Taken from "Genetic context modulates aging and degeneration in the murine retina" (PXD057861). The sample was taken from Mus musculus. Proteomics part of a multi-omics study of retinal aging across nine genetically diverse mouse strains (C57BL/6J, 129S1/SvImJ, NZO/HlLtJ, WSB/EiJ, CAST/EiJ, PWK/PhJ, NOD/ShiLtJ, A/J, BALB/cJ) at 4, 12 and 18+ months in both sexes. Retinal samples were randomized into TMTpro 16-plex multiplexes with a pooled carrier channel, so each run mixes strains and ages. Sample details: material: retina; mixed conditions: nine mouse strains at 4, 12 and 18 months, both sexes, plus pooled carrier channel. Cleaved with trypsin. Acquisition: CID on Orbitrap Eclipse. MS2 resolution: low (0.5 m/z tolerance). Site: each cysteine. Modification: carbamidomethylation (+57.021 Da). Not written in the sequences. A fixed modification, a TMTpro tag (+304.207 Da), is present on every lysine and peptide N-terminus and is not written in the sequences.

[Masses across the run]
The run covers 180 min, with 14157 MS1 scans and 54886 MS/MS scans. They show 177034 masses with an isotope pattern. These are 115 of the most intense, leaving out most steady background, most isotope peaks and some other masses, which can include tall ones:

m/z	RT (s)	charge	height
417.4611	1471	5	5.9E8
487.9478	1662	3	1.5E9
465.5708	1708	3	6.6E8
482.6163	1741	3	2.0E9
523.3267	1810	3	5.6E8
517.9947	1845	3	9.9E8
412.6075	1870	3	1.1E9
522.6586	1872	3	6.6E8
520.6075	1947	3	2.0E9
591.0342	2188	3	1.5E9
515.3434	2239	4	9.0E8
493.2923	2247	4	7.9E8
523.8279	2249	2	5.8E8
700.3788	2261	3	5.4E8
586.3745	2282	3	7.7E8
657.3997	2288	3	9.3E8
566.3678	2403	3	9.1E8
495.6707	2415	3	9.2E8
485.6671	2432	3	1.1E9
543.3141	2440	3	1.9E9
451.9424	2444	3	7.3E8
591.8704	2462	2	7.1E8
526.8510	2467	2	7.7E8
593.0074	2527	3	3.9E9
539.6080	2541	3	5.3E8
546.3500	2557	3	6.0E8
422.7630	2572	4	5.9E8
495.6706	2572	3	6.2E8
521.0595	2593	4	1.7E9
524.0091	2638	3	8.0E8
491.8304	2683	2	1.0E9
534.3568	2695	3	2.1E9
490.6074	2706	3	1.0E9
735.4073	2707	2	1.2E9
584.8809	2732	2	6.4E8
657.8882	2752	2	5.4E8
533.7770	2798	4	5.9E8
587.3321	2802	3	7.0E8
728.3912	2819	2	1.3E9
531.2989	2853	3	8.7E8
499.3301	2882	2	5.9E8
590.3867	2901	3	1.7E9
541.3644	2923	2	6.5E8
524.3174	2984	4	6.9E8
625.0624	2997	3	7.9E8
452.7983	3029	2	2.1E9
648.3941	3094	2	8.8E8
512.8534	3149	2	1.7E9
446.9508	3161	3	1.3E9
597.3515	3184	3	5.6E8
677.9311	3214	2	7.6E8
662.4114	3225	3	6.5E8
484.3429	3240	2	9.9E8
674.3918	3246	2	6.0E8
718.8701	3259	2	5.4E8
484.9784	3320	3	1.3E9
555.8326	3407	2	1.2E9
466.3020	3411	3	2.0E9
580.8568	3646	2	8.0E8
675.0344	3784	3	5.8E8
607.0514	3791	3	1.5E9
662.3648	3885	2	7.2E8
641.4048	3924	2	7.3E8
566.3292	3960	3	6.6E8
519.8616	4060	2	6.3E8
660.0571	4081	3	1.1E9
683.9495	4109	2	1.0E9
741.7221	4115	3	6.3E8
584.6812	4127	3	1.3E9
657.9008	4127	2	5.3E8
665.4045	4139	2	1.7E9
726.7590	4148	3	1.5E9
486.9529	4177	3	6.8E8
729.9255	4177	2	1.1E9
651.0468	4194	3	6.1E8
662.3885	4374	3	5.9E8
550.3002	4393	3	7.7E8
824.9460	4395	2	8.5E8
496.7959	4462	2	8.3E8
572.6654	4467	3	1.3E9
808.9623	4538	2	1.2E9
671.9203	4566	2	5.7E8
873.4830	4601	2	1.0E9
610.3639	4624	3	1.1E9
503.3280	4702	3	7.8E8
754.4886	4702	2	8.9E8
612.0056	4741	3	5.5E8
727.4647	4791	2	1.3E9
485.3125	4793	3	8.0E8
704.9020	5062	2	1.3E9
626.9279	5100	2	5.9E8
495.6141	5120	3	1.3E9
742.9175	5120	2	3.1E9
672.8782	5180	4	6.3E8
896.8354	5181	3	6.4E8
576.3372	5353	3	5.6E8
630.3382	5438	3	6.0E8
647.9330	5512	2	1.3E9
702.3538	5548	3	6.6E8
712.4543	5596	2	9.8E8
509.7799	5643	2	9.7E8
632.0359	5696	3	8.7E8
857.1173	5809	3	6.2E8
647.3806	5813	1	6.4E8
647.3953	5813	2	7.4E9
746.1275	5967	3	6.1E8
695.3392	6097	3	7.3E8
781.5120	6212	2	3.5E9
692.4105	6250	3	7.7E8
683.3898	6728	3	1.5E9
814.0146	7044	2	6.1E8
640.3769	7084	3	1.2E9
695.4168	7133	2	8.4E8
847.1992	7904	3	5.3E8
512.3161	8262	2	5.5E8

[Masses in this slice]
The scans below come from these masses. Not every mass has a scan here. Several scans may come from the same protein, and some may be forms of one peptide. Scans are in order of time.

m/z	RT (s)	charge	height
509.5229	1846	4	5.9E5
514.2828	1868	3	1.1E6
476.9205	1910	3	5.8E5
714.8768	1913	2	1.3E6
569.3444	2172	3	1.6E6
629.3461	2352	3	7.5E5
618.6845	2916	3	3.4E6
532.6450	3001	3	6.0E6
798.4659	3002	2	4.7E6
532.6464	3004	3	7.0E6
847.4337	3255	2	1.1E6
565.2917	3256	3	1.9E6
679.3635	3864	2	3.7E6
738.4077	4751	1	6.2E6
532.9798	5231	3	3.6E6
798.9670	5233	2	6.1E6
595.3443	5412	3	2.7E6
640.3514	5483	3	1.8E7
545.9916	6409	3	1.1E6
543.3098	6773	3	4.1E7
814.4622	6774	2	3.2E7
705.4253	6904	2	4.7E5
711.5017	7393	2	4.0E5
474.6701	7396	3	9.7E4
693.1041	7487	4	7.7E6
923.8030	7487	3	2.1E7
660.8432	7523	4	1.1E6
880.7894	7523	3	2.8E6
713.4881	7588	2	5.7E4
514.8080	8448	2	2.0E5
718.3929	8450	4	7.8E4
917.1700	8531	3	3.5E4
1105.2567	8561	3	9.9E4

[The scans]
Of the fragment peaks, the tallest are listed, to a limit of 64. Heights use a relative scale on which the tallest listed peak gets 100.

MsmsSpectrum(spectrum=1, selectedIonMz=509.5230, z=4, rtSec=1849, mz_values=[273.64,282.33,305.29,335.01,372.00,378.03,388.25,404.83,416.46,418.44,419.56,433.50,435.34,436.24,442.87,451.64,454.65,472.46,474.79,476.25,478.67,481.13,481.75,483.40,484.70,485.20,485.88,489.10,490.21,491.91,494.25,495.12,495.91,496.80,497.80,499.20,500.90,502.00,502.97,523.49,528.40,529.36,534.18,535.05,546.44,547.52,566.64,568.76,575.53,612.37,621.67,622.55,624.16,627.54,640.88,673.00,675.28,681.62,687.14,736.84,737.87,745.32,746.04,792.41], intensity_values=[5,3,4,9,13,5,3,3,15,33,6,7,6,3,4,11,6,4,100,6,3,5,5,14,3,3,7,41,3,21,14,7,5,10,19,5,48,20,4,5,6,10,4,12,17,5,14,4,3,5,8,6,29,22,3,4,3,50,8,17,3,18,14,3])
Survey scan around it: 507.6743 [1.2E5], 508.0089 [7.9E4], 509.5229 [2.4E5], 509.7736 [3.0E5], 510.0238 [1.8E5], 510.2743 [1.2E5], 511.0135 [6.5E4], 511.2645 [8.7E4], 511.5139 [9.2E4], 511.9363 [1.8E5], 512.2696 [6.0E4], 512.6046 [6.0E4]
Match: LQQDDEHREEK, 0.99
Protein: Zinc finger protein 37 (Zfp37, P17141)
Peak labels: 451.64 y1, 566.64 y6^2, 624.16 y7^2, 416.46 y7^3, 681.62 y8^2, 745.32 y9^2, 418.44 b1, 546.44 b2, 529.36 b2-17 or b10^3, 419.56 b1+i, 547.52 b2+i

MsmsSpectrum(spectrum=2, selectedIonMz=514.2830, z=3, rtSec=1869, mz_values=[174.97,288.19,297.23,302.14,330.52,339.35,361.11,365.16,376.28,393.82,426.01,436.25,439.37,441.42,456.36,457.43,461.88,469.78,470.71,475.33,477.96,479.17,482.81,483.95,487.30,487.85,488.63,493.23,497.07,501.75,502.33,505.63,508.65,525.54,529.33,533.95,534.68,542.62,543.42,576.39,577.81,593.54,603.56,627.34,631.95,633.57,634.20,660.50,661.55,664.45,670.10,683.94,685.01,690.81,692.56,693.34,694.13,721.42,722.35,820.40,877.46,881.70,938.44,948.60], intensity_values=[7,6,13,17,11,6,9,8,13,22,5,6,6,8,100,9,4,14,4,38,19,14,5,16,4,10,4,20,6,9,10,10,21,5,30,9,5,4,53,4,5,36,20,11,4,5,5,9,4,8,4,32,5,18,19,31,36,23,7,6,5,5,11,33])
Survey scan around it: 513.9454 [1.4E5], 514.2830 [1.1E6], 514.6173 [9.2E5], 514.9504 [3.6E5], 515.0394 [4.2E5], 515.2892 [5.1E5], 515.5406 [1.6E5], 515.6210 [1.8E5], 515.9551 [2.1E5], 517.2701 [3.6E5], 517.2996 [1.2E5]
Match: AVQGCGAHPAIR, 0.99
Protein: Neurofibromin (Nf1, Q04690)
Peak labels: 288.19 y2, 456.36 y4, 593.54 y5, 297.23 y5^2, 664.45 y6, 721.42 y7, 361.11 y7^2, 441.42 y8^2, 938.44 y9, 469.78 y9^2, 533.95 y10^2, 376.28 b1, 475.33 b2, 603.56 b3, 660.50 b4, 820.40 b5, 877.46 b6, 948.60 b7, 543.42 b8^2, 627.34 b10^2, 683.94 b11^2, 576.39 y5-17, 508.65 precursor-18^3, 457.43 y4+i, 661.55 b4+i, 722.35 y7+i

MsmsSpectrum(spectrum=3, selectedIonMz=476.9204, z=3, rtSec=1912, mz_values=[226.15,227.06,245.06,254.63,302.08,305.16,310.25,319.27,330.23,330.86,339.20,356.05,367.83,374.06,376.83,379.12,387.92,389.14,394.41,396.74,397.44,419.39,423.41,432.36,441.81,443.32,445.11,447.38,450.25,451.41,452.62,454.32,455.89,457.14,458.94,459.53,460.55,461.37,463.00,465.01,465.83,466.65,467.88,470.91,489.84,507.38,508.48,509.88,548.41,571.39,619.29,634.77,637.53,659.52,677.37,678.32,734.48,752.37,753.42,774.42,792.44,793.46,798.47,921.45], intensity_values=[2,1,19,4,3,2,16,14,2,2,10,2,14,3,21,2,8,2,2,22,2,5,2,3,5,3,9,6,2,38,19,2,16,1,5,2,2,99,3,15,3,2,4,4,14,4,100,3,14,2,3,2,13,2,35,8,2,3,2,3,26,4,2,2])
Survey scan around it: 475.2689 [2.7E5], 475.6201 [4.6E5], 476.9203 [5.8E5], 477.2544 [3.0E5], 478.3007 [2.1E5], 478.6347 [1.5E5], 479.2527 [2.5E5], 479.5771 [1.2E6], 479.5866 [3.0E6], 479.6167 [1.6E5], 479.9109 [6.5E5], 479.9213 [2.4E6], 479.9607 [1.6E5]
Match: NEEDEGK, 0.99
Protein: a variant or close relative of Heterogeneous nuclear ribonucleoprotein D0 (Hnrnpd, Q60668)
Peak labels: 451.41 y1, 508.48 y2, 637.53 y3, 319.27 y3^2, 376.83 y4^2, 419.39 b1, 548.41 b2, 677.37 b3, 792.44 b4, 396.74 b4^2, 461.37 b5^2, 489.84 b6^2, 367.83 y4-18^2, 432.36 y5-18^2, 659.52 b3-18, 774.42 b4-18, 387.92 b4-18^2, 678.32 b3+i, 793.46 b4+i

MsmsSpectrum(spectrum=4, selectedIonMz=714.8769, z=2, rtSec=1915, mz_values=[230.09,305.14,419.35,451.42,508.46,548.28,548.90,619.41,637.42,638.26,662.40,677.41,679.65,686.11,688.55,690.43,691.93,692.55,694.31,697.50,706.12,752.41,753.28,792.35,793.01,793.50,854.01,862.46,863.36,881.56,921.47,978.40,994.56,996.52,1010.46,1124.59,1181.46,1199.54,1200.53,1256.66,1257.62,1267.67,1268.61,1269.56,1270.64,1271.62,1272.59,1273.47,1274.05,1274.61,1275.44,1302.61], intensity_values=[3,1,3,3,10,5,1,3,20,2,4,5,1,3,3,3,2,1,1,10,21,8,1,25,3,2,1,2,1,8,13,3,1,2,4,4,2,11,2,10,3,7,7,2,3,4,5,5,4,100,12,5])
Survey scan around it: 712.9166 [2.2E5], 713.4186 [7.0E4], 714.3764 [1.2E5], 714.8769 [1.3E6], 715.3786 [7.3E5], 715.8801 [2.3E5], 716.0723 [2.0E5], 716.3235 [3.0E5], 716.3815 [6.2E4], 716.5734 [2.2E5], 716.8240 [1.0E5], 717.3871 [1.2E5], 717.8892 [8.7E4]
Same neutral mass as scan 3, in a different charge state and at about the same time. Shared peaks include scan 3's b1, b2, b3, b4, y1, y2 and y3.
Match: NEEDEGK, 0.99
Protein: a variant or close relative of Heterogeneous nuclear ribonucleoprotein D0 (Hnrnpd, Q60668)
Peak labels: 451.42 y1, 508.46 y2, 637.42 y3, 752.41 y4, 881.56 y5, 1010.46 y6, 419.35 b1, 548.28 b2, 677.41 b3, 792.35 b4, 921.47 b5, 978.40 b6, 619.41 y3-18, 706.12 precursor-18^2, 638.26 y3+i, 753.28 y4+i

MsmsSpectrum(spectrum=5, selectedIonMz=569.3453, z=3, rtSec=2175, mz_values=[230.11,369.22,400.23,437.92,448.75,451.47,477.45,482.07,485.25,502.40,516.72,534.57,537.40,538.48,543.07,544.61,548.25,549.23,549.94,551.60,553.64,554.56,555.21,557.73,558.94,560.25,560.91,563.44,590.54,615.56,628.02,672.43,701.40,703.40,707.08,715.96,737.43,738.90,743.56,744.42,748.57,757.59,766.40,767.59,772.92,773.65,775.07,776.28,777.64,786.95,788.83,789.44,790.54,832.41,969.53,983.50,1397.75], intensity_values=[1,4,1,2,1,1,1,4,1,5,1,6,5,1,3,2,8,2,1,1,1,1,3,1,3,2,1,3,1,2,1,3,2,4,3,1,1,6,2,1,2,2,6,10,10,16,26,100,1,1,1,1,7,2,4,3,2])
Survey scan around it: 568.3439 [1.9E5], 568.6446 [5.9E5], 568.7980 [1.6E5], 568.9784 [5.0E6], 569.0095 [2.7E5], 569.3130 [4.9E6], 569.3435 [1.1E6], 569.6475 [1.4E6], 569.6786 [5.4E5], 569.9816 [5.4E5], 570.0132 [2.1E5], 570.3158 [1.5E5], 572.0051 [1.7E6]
Match: KHELLNSTR, 0.90
Protein: General transcription factor II-I (Gtf2i, Q9ESZ8)
Peak labels: 703.40 y6, 969.53 y8, 369.22 b1^2, 437.92 b2^2, 502.40 b3^2, 558.94 b4^2, 615.56 b5^2, 672.43 b6^2, 766.40 b8^2, 707.08 b7-18^2, 757.59 b8-18^2, 563.44 precursor-18^3

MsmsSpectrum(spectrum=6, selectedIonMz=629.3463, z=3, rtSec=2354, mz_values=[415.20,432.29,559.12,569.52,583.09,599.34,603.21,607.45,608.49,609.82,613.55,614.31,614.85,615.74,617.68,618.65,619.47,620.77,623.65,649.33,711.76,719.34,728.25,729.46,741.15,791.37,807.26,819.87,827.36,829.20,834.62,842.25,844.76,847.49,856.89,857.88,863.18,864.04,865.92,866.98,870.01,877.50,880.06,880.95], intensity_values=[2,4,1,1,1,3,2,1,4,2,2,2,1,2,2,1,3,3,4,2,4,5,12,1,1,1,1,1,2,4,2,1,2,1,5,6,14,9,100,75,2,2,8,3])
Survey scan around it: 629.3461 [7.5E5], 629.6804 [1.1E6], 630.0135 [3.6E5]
Match: CALTGQSKPCR, 0.90
Protein: Rab-3A-interacting protein (Rab3ip, Q68EF0)
Peak labels: 432.29 y3, 619.47 y8^2, 728.25 b8^2

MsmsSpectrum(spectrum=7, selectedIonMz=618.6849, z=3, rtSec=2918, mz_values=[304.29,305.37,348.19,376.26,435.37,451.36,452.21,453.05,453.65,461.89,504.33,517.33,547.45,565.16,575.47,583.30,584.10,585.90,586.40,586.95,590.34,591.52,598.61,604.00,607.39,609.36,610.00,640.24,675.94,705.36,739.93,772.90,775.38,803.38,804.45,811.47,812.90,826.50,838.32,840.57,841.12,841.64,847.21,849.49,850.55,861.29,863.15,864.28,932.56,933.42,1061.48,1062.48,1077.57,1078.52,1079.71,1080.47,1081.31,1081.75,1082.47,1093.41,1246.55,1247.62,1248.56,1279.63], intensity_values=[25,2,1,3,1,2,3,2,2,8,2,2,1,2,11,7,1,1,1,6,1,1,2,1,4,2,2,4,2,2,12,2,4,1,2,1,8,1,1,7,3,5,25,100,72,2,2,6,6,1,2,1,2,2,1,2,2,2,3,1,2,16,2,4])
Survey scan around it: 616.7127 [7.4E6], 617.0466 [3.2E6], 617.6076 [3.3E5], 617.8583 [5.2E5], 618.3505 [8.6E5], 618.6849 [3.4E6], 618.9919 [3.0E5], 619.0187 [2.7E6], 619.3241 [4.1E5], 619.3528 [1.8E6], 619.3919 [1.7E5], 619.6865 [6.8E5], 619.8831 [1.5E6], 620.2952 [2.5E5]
Match: AGAAPMETVDKR, 0.99
Protein: Selenoprotein H (Selenoh, Q3UQA7)
Peak labels: 607.39 y2, 304.29 y2^2, 461.89 y5^2, 1279.63 y8, 640.24 y8^2, 739.93 y11^2, 376.26 b1, 504.33 b3, 575.47 b4, 932.56 b7, 1247.62 b10, 840.57 b11^2, 933.42 b7+i, 1248.56 b10+i

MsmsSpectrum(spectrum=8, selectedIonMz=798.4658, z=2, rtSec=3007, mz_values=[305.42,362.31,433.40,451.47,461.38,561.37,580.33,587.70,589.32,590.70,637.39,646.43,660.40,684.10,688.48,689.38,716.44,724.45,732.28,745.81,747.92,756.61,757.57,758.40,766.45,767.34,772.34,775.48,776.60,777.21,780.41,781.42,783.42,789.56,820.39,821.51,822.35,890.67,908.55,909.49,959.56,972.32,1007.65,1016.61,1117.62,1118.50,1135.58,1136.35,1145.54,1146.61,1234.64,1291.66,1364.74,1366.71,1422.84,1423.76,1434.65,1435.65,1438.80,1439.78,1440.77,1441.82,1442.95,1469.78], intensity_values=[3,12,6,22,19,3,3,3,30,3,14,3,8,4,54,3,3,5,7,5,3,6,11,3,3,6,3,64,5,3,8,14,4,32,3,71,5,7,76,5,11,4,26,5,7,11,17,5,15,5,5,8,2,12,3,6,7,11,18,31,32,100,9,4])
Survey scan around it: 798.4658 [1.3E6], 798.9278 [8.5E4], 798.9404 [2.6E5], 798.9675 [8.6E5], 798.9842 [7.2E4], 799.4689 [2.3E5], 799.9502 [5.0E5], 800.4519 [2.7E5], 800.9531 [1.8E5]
Match: GVQVSPSGEK, 0.99
Protein: NADH dehydrogenase [ubiquinone] iron-sulfur protein 6, mitochondrial (Ndufs6, P52503)
Peak labels: 451.47 y1, 580.33 y2, 637.39 y3, 724.45 y4, 821.51 y5, 908.55 y6, 1007.65 y7, 1135.58 y8, 1234.64 y9, 362.31 b1, 461.38 b2, 589.32 b3, 688.48 b4, 775.48 b5, 959.56 b7, 1016.61 b8, 1145.54 b9, 890.67 y6-18, 757.57 b5-18, 561.37 a3, 660.40 a4, 789.56 precursor-18^2, 689.38 b4+i, 776.60 b5+i, 822.35 y5+i, 909.49 y6+i, 1146.61 b9+i

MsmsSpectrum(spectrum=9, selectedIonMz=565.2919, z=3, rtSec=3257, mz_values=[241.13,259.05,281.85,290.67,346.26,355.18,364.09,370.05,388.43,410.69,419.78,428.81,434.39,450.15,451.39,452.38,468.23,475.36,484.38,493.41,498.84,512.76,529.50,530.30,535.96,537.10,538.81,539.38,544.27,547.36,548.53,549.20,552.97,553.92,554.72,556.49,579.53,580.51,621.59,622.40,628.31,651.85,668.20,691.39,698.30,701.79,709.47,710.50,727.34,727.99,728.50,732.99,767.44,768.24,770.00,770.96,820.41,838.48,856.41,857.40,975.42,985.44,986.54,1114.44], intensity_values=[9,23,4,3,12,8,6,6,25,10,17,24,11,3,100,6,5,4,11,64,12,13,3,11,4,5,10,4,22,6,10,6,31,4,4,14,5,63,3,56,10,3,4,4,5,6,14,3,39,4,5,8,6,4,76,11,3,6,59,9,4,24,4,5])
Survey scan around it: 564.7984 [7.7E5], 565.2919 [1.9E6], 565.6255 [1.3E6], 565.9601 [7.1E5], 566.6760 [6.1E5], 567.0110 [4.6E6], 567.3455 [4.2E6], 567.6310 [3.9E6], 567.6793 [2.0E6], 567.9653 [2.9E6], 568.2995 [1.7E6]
Match: YCVEEEEK, 0.99
Protein: General transcription factor II-I (Gtf2i, Q9ESZ8)
Peak labels: 451.39 y1, 580.51 y2, 290.67 y2^2, 709.47 y3, 838.48 y4, 468.23 b1, 628.31 b2, 727.34 b3, 856.41 b4, 428.81 b4^2, 985.44 b5, 493.41 b5^2, 1114.44 b6, 622.40 b7^2, 434.39 y1-17, 691.39 y3-18, 820.41 y4-18, 410.69 y4-18^2, 419.78 y4^2 or b4-18^2, 484.38 y5^2 or b5-18^2, 452.38 y1+i, 710.50 y3+i, 857.40 b4+i, 986.54 b5+i

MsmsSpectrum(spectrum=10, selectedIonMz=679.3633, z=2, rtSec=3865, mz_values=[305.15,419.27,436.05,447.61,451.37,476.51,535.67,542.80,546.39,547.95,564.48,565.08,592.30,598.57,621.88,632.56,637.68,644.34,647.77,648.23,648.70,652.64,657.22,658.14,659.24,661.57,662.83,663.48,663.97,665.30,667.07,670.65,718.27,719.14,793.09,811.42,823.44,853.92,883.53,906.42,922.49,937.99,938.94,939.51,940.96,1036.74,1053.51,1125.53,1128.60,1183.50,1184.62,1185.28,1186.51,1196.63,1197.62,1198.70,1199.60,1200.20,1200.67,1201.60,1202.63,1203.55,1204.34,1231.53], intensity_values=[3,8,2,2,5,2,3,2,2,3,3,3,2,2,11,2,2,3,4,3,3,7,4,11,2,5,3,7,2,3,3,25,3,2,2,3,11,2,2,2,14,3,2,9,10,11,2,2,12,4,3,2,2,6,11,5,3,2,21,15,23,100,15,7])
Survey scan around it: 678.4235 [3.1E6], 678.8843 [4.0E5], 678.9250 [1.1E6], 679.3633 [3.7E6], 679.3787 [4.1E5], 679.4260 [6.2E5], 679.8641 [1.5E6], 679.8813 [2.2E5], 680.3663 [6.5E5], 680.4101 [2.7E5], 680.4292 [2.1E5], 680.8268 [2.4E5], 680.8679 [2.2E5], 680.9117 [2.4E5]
Match: NQEFVNFR, 0.99
Protein: Protein NipSnap homolog 2 (Nipsnap2, O55126)
Peak labels: 811.42 y6, 939.51 y7, 419.27 b1, 823.44 b4, 922.49 b5, 1036.74 b6, 1183.50 b7, 305.15 y2-17, 665.30 y5-17, 670.65 precursor-18^2, 1184.62 b7+i

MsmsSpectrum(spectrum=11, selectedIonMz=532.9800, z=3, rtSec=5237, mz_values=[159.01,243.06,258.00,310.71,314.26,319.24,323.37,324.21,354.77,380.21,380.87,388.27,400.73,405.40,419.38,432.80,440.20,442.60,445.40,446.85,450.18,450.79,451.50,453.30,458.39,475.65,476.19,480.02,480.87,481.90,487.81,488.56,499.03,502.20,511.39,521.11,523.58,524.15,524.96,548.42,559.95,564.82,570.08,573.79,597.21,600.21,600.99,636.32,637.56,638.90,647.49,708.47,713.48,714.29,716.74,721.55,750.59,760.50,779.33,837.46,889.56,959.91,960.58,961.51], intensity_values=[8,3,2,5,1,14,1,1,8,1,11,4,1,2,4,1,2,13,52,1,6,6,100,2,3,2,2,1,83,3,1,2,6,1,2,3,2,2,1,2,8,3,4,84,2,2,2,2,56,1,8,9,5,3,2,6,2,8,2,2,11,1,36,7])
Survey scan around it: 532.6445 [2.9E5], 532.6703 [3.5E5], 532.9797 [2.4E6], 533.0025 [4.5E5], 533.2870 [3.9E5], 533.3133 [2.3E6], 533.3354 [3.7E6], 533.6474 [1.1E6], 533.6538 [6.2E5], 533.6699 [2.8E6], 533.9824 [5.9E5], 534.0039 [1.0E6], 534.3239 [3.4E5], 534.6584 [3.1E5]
Match: NMPLSLGEK, 0.99
Protein: Transmembrane channel-like protein 6 (Tmc6, Q7TN60)
Peak labels: 451.50 y1, 637.56 y3, 319.24 y3^2, 837.46 y5, 647.49 b3, 760.50 b4, 380.87 b4^2, 960.58 b6, 480.87 b6^2, 573.79 b8^2, 961.51 b6+i

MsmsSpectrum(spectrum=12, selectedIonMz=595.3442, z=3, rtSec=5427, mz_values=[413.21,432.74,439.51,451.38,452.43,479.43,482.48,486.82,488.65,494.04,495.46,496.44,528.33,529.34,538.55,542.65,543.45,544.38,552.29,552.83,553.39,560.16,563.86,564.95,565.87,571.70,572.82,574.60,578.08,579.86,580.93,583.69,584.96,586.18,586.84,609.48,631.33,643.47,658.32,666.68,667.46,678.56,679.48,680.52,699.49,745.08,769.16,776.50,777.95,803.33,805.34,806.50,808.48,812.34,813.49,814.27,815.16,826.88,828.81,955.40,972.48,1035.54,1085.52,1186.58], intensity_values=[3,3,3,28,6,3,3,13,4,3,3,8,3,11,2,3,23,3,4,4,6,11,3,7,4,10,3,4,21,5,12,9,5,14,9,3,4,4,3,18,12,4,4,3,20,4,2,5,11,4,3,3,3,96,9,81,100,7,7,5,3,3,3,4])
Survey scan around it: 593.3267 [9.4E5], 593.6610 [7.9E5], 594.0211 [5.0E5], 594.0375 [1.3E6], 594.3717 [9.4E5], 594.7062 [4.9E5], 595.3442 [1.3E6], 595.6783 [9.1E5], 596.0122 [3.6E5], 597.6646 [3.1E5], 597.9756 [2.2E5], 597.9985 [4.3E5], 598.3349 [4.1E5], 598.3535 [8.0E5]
Match: RGFCFITFK, 0.99
Protein: Heterogeneous nuclear ribonucleoprotein D0 (Hnrnpd, Q60668)
Peak labels: 451.38 y1, 699.49 y3, 812.34 y4, 560.16 y6^2, 972.48 b5, 486.82 b5^2, 1085.52 b6, 543.45 b6^2, 1186.58 b7, 452.43 y1+i, 813.49 y4+i

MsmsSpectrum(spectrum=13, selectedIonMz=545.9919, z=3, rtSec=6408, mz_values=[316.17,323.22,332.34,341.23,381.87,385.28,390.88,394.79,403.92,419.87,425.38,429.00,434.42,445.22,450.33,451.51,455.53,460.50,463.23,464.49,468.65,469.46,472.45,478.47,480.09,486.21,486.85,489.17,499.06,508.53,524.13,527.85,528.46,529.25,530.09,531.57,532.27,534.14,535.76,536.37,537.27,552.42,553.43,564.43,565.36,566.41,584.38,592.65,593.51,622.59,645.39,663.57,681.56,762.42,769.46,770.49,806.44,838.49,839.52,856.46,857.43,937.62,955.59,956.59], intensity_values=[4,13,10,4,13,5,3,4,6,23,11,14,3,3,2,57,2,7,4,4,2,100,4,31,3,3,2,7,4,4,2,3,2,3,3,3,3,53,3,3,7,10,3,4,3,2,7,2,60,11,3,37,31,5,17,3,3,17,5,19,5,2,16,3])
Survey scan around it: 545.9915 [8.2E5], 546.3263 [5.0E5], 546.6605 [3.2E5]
Match: FGLFSVETK, 0.99
Protein: Phosphatidylinositol 4-kinase alpha (Pi4ka, E9Q3L2)
Peak labels: 451.51 y1, 552.42 y2, 681.56 y3, 390.88 y4^2, 564.43 y7^2, 622.59 b3, 769.46 b4, 856.46 b5, 429.00 b5^2, 955.59 b6, 478.47 b6^2, 381.87 y4-18^2, 425.38 y5-18^2, 838.49 b5-18, 419.87 b5-18^2, 469.46 b6-18^2, 534.14 b7-18^2, 553.43 y2+i, 770.49 b4+i, 839.52 b5-18+i, 857.43 b5+i, 956.59 b6+i

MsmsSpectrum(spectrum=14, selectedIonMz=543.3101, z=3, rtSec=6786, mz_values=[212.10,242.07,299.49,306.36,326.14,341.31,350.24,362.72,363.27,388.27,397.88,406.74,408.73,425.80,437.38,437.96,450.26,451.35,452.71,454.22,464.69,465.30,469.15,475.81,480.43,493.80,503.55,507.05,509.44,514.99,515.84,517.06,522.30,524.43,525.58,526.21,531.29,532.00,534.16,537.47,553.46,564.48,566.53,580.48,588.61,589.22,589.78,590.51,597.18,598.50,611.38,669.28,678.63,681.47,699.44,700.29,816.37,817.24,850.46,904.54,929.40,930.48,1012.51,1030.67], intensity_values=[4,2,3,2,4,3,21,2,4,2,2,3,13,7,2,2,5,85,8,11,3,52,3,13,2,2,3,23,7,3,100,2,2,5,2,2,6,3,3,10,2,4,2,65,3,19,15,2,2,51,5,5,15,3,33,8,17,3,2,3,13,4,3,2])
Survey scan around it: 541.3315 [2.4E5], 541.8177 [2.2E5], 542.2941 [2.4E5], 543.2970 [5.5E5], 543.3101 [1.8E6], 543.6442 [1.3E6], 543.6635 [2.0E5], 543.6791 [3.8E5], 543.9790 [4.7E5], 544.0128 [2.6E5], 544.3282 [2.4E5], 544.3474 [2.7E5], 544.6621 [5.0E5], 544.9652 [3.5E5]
Relative to scan 12, this peptide measures about 156.10 Da lighter. The peaks in common include scan 12's y1 and y3. Moved by the same mass, divided by the ion's charge: that scan's b5 to 816.37 (b4 here), b5^2 to 408.73 (b4^2 here), b6 to 929.40 (b5 here), b6^2 to 465.30 (b5^2 here).
Match: GFCFITFK, 0.99
Protein: Heterogeneous nuclear ribonucleoprotein D0 (Hnrnpd, Q60668)
Peak labels: 451.35 y1, 598.50 y2, 699.44 y3, 350.24 y3^2, 406.74 y4^2, 509.44 b2, 669.28 b3, 816.37 b4, 408.73 b4^2, 929.40 b5, 465.30 b5^2, 515.84 b6^2, 589.22 b7^2, 681.47 y3-18, 1012.51 b6-18, 507.05 b6-18^2, 580.48 b7-18^2 or y2-18, 537.47 precursor-18^3, 700.29 y3+i, 817.24 b4+i, 930.48 b5+i

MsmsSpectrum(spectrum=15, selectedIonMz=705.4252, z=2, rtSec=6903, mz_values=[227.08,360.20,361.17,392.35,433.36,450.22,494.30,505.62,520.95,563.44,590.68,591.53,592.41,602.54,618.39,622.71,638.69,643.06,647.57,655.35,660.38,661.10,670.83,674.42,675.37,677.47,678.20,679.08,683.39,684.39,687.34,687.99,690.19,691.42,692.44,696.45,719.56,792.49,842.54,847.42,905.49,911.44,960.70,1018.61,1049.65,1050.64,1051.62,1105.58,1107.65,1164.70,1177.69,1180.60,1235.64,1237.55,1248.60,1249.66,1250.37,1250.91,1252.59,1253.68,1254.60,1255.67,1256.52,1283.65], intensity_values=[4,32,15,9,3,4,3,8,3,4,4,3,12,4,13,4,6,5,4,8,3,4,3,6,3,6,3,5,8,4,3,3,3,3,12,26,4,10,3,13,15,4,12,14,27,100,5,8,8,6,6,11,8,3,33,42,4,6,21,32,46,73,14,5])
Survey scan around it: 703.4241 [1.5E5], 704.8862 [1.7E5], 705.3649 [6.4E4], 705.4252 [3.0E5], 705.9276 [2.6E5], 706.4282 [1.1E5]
Match: SILTQIFGAR, 0.99
Protein: Kinase D-interacting substrate of 220 kDa (Kidins220, E9Q9B7)
Peak labels: 450.22 y4, 563.44 y5, 792.49 y7, 905.49 y8, 1018.61 y9, 392.35 b1, 618.39 b3, 719.56 b4, 847.42 b5, 960.70 b6, 1107.65 b7, 1164.70 b8, 1235.64 b9, 433.36 y4-17, 674.42 y6-17, 696.45 precursor-18^2, 675.37 y6-17+i

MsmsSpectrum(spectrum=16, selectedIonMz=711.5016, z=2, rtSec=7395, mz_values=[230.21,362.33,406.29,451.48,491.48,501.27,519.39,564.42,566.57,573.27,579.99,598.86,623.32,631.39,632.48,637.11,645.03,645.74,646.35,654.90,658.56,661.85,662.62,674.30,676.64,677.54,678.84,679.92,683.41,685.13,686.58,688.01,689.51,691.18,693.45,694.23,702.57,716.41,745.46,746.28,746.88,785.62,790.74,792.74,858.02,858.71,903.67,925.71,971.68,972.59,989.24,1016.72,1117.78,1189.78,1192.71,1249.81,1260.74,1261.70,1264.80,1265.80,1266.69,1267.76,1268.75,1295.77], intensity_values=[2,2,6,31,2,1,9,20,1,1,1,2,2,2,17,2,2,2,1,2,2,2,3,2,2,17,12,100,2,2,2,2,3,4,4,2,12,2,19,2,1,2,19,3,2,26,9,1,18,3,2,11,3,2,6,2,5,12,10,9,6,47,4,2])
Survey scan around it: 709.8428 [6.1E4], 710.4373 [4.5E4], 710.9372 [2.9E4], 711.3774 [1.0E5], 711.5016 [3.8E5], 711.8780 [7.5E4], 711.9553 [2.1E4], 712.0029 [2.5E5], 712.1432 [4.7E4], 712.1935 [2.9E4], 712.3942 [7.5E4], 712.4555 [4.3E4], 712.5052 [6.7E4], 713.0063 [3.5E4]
Match: TLLLLLK, 0.85 / TLILLLK, 0.10
The I/L forms fit the peaks equally well.
Protein: von Willebrand factor A domain-containing protein 5A (Vwa5a, Q99KC8)
Peak labels for the leading candidate: 451.48 y1, 564.42 y2, 677.54 y3, 790.74 y4, 903.67 y5, 1016.72 y6, 406.29 b1, 519.39 b2, 632.48 b3, 745.46 b4, 858.71 b5, 971.68 b6, 491.48 a2, 702.57 precursor-18^2, 746.28 b4+i, 972.59 b6+i

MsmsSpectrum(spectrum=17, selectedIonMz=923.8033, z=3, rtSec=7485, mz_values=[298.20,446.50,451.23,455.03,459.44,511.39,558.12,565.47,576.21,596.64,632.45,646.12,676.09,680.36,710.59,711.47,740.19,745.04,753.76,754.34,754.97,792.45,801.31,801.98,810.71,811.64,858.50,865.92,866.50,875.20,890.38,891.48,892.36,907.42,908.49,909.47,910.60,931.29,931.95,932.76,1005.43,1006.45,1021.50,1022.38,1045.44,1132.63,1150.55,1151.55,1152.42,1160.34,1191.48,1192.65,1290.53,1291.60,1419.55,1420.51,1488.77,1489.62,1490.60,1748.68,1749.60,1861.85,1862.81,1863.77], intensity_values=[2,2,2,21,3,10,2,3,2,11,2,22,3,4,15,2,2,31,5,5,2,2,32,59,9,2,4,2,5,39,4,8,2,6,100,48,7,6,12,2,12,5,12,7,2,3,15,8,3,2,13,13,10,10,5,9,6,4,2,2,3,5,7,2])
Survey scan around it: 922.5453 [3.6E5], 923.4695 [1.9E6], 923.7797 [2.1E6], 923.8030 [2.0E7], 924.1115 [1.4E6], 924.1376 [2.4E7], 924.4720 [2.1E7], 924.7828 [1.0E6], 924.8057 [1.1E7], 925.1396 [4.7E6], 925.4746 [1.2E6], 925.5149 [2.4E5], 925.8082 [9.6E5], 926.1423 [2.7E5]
Match: EYFGGFGEVESIELPMDNK, 0.99
Protein: Heterogeneous nuclear ribonucleoprotein D0 (Hnrnpd, Q60668)
Peak labels: 451.23 y1, 565.47 y2, 680.36 y3, 908.49 y5, 455.03 y5^2, 1021.50 y6, 511.39 y6^2, 1150.55 y7, 632.45 y8^2, 676.09 y9^2, 801.31 b4, 858.50 b5, 1005.43 b6, 1191.48 b8, 1290.53 b9, 646.12 b9^2, 1419.55 b10, 710.59 b10^2, 753.76 b11^2, 810.71 b12^2, 1748.68 b13, 875.20 b13^2, 1861.85 b14, 931.95 b14^2, 890.38 y5-18, 891.48 y5-17, 1132.63 y7-18, 745.04 b11-18^2, 892.36 y5-17+i, 909.47 y5+i, 1006.45 b6+i, 1022.38 y6+i, 1151.55 y7+i, 1291.60 b9+i, 1749.60 b13+i

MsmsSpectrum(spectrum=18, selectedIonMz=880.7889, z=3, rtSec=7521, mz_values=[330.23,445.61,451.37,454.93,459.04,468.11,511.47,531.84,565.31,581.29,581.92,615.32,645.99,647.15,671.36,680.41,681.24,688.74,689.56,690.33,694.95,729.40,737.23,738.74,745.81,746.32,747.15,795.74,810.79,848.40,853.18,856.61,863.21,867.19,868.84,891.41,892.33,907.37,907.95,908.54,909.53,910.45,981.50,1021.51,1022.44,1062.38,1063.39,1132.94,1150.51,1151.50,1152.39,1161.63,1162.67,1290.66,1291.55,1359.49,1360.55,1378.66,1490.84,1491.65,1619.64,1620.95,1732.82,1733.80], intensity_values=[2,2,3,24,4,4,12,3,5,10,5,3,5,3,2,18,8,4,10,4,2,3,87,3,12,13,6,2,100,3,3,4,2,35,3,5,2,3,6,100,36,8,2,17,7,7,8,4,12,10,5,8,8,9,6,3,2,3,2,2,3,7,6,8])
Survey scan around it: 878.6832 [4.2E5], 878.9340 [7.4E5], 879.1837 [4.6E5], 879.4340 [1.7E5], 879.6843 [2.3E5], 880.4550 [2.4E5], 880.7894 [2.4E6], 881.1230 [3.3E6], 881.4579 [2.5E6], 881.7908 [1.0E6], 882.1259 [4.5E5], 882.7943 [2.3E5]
Compared with scan 17, this peptide measures about 129.04 Da lighter. Recurring here: that scan's y1, y2, y3, y5, y5^2, y6, y6^2 and y7. Moved by the same mass, divided by the ion's charge: scan 17's b5 to 729.40 (b4 here), b9 to 1161.63 (b8 here), b9^2 to 581.29 (b8^2 here), b10 to 1290.66 (b9 here), b10^2 to 645.99 (b9^2 here).
Match: YFGGFGEVESIELPMDNK, 0.99
Protein: Heterogeneous nuclear ribonucleoprotein D0 (Hnrnpd, Q60668)
Peak labels: 451.37 y1, 565.31 y2, 680.41 y3, 908.54 y5, 454.93 y5^2, 1021.51 y6, 511.47 y6^2, 1150.51 y7, 615.32 b2, 729.40 b4, 1161.63 b8, 581.29 b8^2, 1290.66 b9, 645.99 b9^2, 689.56 b10^2, 1490.84 b11, 746.32 b11^2, 810.79 b12^2, 1732.82 b13, 867.19 b13^2, 891.41 y5-17, 737.23 b11-18^2, 681.24 y3+i, 892.33 y5-17+i, 909.53 y5+i, 1022.44 y6+i, 1151.50 y7+i, 1291.55 b9+i, 1491.65 b11+i

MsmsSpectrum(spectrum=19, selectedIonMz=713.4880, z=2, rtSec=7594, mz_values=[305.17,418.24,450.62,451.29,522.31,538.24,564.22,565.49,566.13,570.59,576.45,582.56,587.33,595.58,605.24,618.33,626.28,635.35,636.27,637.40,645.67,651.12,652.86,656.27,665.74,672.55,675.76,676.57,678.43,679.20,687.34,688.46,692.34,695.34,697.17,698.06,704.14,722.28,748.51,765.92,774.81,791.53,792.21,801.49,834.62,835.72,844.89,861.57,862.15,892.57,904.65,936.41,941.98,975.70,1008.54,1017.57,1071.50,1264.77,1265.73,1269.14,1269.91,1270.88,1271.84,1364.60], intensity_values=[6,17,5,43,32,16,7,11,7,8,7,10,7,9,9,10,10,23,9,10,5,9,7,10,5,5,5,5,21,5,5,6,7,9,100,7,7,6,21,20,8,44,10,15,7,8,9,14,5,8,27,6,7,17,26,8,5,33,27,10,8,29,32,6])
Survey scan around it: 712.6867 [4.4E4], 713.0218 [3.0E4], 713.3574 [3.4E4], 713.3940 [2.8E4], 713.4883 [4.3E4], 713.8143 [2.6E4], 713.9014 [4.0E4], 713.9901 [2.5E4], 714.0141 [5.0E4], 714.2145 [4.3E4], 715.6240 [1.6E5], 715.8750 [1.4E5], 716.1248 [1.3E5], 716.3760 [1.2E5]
Match: LFLILAK, 0.99
Protein: AP-4 complex subunit beta-1 (Ap4b1, Q9WV76)
Peak labels: 451.29 y1, 522.31 y2, 635.35 y3, 748.51 y4, 861.57 y5, 1008.54 y6, 418.24 b1, 565.49 b2, 678.43 b3, 791.53 b4, 904.65 b5, 975.70 b6, 618.33 y3-17, 636.27 y3+i

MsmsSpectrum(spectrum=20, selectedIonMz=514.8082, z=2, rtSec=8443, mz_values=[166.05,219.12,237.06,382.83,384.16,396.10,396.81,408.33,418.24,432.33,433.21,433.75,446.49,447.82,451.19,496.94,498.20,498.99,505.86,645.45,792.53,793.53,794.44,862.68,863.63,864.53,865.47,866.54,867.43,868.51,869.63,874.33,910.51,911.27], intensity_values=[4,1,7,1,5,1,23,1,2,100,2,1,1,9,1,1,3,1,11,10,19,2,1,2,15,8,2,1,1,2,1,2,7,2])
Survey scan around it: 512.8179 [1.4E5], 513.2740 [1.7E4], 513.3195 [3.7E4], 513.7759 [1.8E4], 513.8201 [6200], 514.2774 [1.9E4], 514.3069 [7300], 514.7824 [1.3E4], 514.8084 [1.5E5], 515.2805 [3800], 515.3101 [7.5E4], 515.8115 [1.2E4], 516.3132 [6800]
Match: IGGIFAF, 0.99
Protein: Sterol carrier protein 2 (Scp2, P32020)
Peak labels: 166.05 y1, 237.06 y2, 384.16 y3, 645.45 b4, 792.53 b5, 863.63 b6, 505.86 precursor-18^2, 793.53 b5+i, 864.53 b6+i

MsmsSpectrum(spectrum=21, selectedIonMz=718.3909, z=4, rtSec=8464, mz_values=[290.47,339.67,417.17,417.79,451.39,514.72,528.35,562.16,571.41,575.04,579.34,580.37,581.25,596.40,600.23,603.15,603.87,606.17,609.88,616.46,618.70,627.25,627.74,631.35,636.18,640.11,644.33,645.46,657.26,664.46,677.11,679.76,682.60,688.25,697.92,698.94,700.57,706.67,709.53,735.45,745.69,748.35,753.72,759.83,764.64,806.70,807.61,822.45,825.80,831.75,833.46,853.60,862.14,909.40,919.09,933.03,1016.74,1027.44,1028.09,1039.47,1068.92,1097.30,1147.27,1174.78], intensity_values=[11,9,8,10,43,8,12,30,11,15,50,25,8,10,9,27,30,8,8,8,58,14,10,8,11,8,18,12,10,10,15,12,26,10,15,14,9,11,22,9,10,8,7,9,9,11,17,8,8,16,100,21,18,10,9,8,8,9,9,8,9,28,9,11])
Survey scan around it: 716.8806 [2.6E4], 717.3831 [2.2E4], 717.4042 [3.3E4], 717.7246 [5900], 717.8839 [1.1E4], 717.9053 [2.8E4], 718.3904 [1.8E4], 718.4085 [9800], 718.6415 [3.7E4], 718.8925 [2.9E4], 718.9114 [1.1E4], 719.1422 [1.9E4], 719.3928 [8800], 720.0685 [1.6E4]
Match: ILSVIGECLDNFGPGCVGVQK, 0.99
Protein: Poly(A) RNA polymerase, mitochondrial (Mtpap, Q9D0D3)
Peak labels: 451.39 y1, 579.34 y2, 290.47 y2^2, 735.45 y4, 575.04 y8^2, 677.11 y10^2, 618.70 b3, 1016.74 b7, 833.46 b12^2, 862.14 b13^2, 1097.30 b18^2, 1068.92 b17^2 or y17-18^2, 580.37 y2+i

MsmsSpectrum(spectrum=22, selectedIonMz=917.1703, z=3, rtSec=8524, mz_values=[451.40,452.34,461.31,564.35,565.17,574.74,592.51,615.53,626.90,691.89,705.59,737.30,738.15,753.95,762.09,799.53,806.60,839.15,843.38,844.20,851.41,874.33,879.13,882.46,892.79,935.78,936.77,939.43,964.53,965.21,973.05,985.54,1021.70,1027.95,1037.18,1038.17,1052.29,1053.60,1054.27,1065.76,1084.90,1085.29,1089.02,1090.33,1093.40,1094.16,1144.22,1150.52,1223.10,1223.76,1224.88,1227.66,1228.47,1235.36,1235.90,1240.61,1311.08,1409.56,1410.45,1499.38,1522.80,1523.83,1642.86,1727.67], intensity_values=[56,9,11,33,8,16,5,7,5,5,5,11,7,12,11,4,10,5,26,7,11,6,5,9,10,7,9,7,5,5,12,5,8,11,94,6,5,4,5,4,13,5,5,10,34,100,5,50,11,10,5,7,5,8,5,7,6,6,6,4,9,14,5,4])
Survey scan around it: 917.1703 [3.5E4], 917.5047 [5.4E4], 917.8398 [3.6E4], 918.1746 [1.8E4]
Match: GVIYNGLSDWLYEEEILK, 0.99
Protein: A-type potassium channel modulatory protein DPP6 (Dpp6, Q9Z218)
Peak labels: 451.40 y1, 564.35 y2, 806.60 y4, 1227.66 y7, 461.31 b2, 737.30 b4, 851.41 b5, 1021.70 b7, 1223.76 b9, 1409.56 b10, 705.59 b10^2, 1522.80 b11, 762.09 b11^2, 843.38 b12^2, 1037.18 b15^2, 1093.40 b16^2, 1150.52 b17^2, 1027.95 b15-18^2, 452.34 y1+i, 565.17 y2+i, 1224.88 b9+i, 1228.47 y7+i, 1410.45 b10+i

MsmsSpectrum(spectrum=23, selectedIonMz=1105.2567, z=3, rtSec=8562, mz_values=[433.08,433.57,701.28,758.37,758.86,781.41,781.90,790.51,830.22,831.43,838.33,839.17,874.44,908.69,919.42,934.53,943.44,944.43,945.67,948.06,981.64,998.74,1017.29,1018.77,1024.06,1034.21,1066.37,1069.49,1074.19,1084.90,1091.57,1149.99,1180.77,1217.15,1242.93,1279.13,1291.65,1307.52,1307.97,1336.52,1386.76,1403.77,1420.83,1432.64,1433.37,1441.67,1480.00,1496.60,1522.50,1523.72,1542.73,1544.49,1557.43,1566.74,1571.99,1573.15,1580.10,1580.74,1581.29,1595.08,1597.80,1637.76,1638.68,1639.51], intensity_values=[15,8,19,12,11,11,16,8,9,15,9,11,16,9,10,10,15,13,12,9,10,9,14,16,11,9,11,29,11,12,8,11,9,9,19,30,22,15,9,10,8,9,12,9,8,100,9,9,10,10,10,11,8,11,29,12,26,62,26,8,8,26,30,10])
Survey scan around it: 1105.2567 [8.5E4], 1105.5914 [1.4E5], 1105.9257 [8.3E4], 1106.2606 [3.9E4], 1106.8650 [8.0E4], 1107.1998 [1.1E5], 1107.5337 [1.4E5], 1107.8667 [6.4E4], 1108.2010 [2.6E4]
Match: QPLDEELKDAFQNAYLELGGLGER, 0.99
Protein: Sodium/potassium-transporting ATPase subunit alpha-1 (Atp1a1, Q8VDN2)
Peak labels: 701.28 y7, 943.44 y9, 1291.65 y12, 1566.74 y14, 1637.76 y15, 1279.13 y20^2, 1441.67 y23^2, 433.08 b1, 758.37 b4, 781.41 b8^2, 839.17 b9^2, 874.44 b10^2, 948.06 b11^2, 1069.49 b13^2, 1242.93 b16^2, 1420.83 b20^2, 1638.68 y15+i

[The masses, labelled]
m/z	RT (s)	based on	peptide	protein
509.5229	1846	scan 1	LQQDDEHREEK	Zfp37
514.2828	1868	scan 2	AVQGCGAHPAIR	Nf1
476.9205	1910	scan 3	NEEDEGK	a variant or close relative of Hnrnpd
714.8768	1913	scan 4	NEEDEGK	a variant or close relative of Hnrnpd
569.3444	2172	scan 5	KHELLNSTR	Gtf2i
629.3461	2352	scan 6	CALTGQSKPCR	Rab3ip
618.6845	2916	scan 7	AGAAPMETVDKR	Selenoh
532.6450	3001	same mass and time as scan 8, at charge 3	GVQVSPSGEK	Ndufs6
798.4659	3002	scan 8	GVQVSPSGEK	Ndufs6
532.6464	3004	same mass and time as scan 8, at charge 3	GVQVSPSGEK	Ndufs6
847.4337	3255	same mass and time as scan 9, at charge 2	YCVEEEEK	Gtf2i
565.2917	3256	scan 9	YCVEEEEK	Gtf2i
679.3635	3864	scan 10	NQEFVNFR	Nipsnap2
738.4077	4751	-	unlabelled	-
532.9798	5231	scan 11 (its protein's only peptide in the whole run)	NMPLSLGEK	Tmc6 (rests on one peptide)
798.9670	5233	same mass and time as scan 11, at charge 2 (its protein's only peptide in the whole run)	NMPLSLGEK	Tmc6 (rests on one peptide)
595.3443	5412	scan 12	RGFCFITFK	Hnrnpd
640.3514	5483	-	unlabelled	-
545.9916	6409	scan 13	FGLFSVETK	Pi4ka
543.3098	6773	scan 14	GFCFITFK	Hnrnpd
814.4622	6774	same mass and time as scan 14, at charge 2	GFCFITFK	Hnrnpd
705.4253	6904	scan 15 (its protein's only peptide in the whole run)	SILTQIFGAR	Kidins220 (rests on one peptide)
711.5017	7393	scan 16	TLLLLLK	Vwa5a
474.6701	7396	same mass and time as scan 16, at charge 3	TLLLLLK	Vwa5a
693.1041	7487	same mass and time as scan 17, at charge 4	EYFGGFGEVESIELPMDNK	Hnrnpd
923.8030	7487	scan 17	EYFGGFGEVESIELPMDNK	Hnrnpd
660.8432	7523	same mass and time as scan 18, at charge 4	YFGGFGEVESIELPMDNK	Hnrnpd
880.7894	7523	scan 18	YFGGFGEVESIELPMDNK	Hnrnpd
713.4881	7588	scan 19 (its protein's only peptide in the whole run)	LFLILAK	Ap4b1 (rests on one peptide)
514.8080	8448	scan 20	IGGIFAF	Scp2
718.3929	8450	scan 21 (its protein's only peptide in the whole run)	ILSVIGECLDNFGPGCVGVQK	Mtpap (rests on one peptide)
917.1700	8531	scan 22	GVIYNGLSDWLYEEEILK	Dpp6
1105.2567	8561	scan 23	QPLDEELKDAFQNAYLELGGLGER	Atp1a1

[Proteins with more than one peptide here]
- Scans 3, 4, 12, 14, 17 and 18: 5 peptides of Heterogeneous nuclear ribonucleoprotein D0 (Hnrnpd, Q60668) or of its close relatives.
- Scans 5 and 9: 2 peptides of General transcription factor II-I (Gtf2i, Q9ESZ8). These scans cover residues 79-86 and 435-443 of its 998 residues.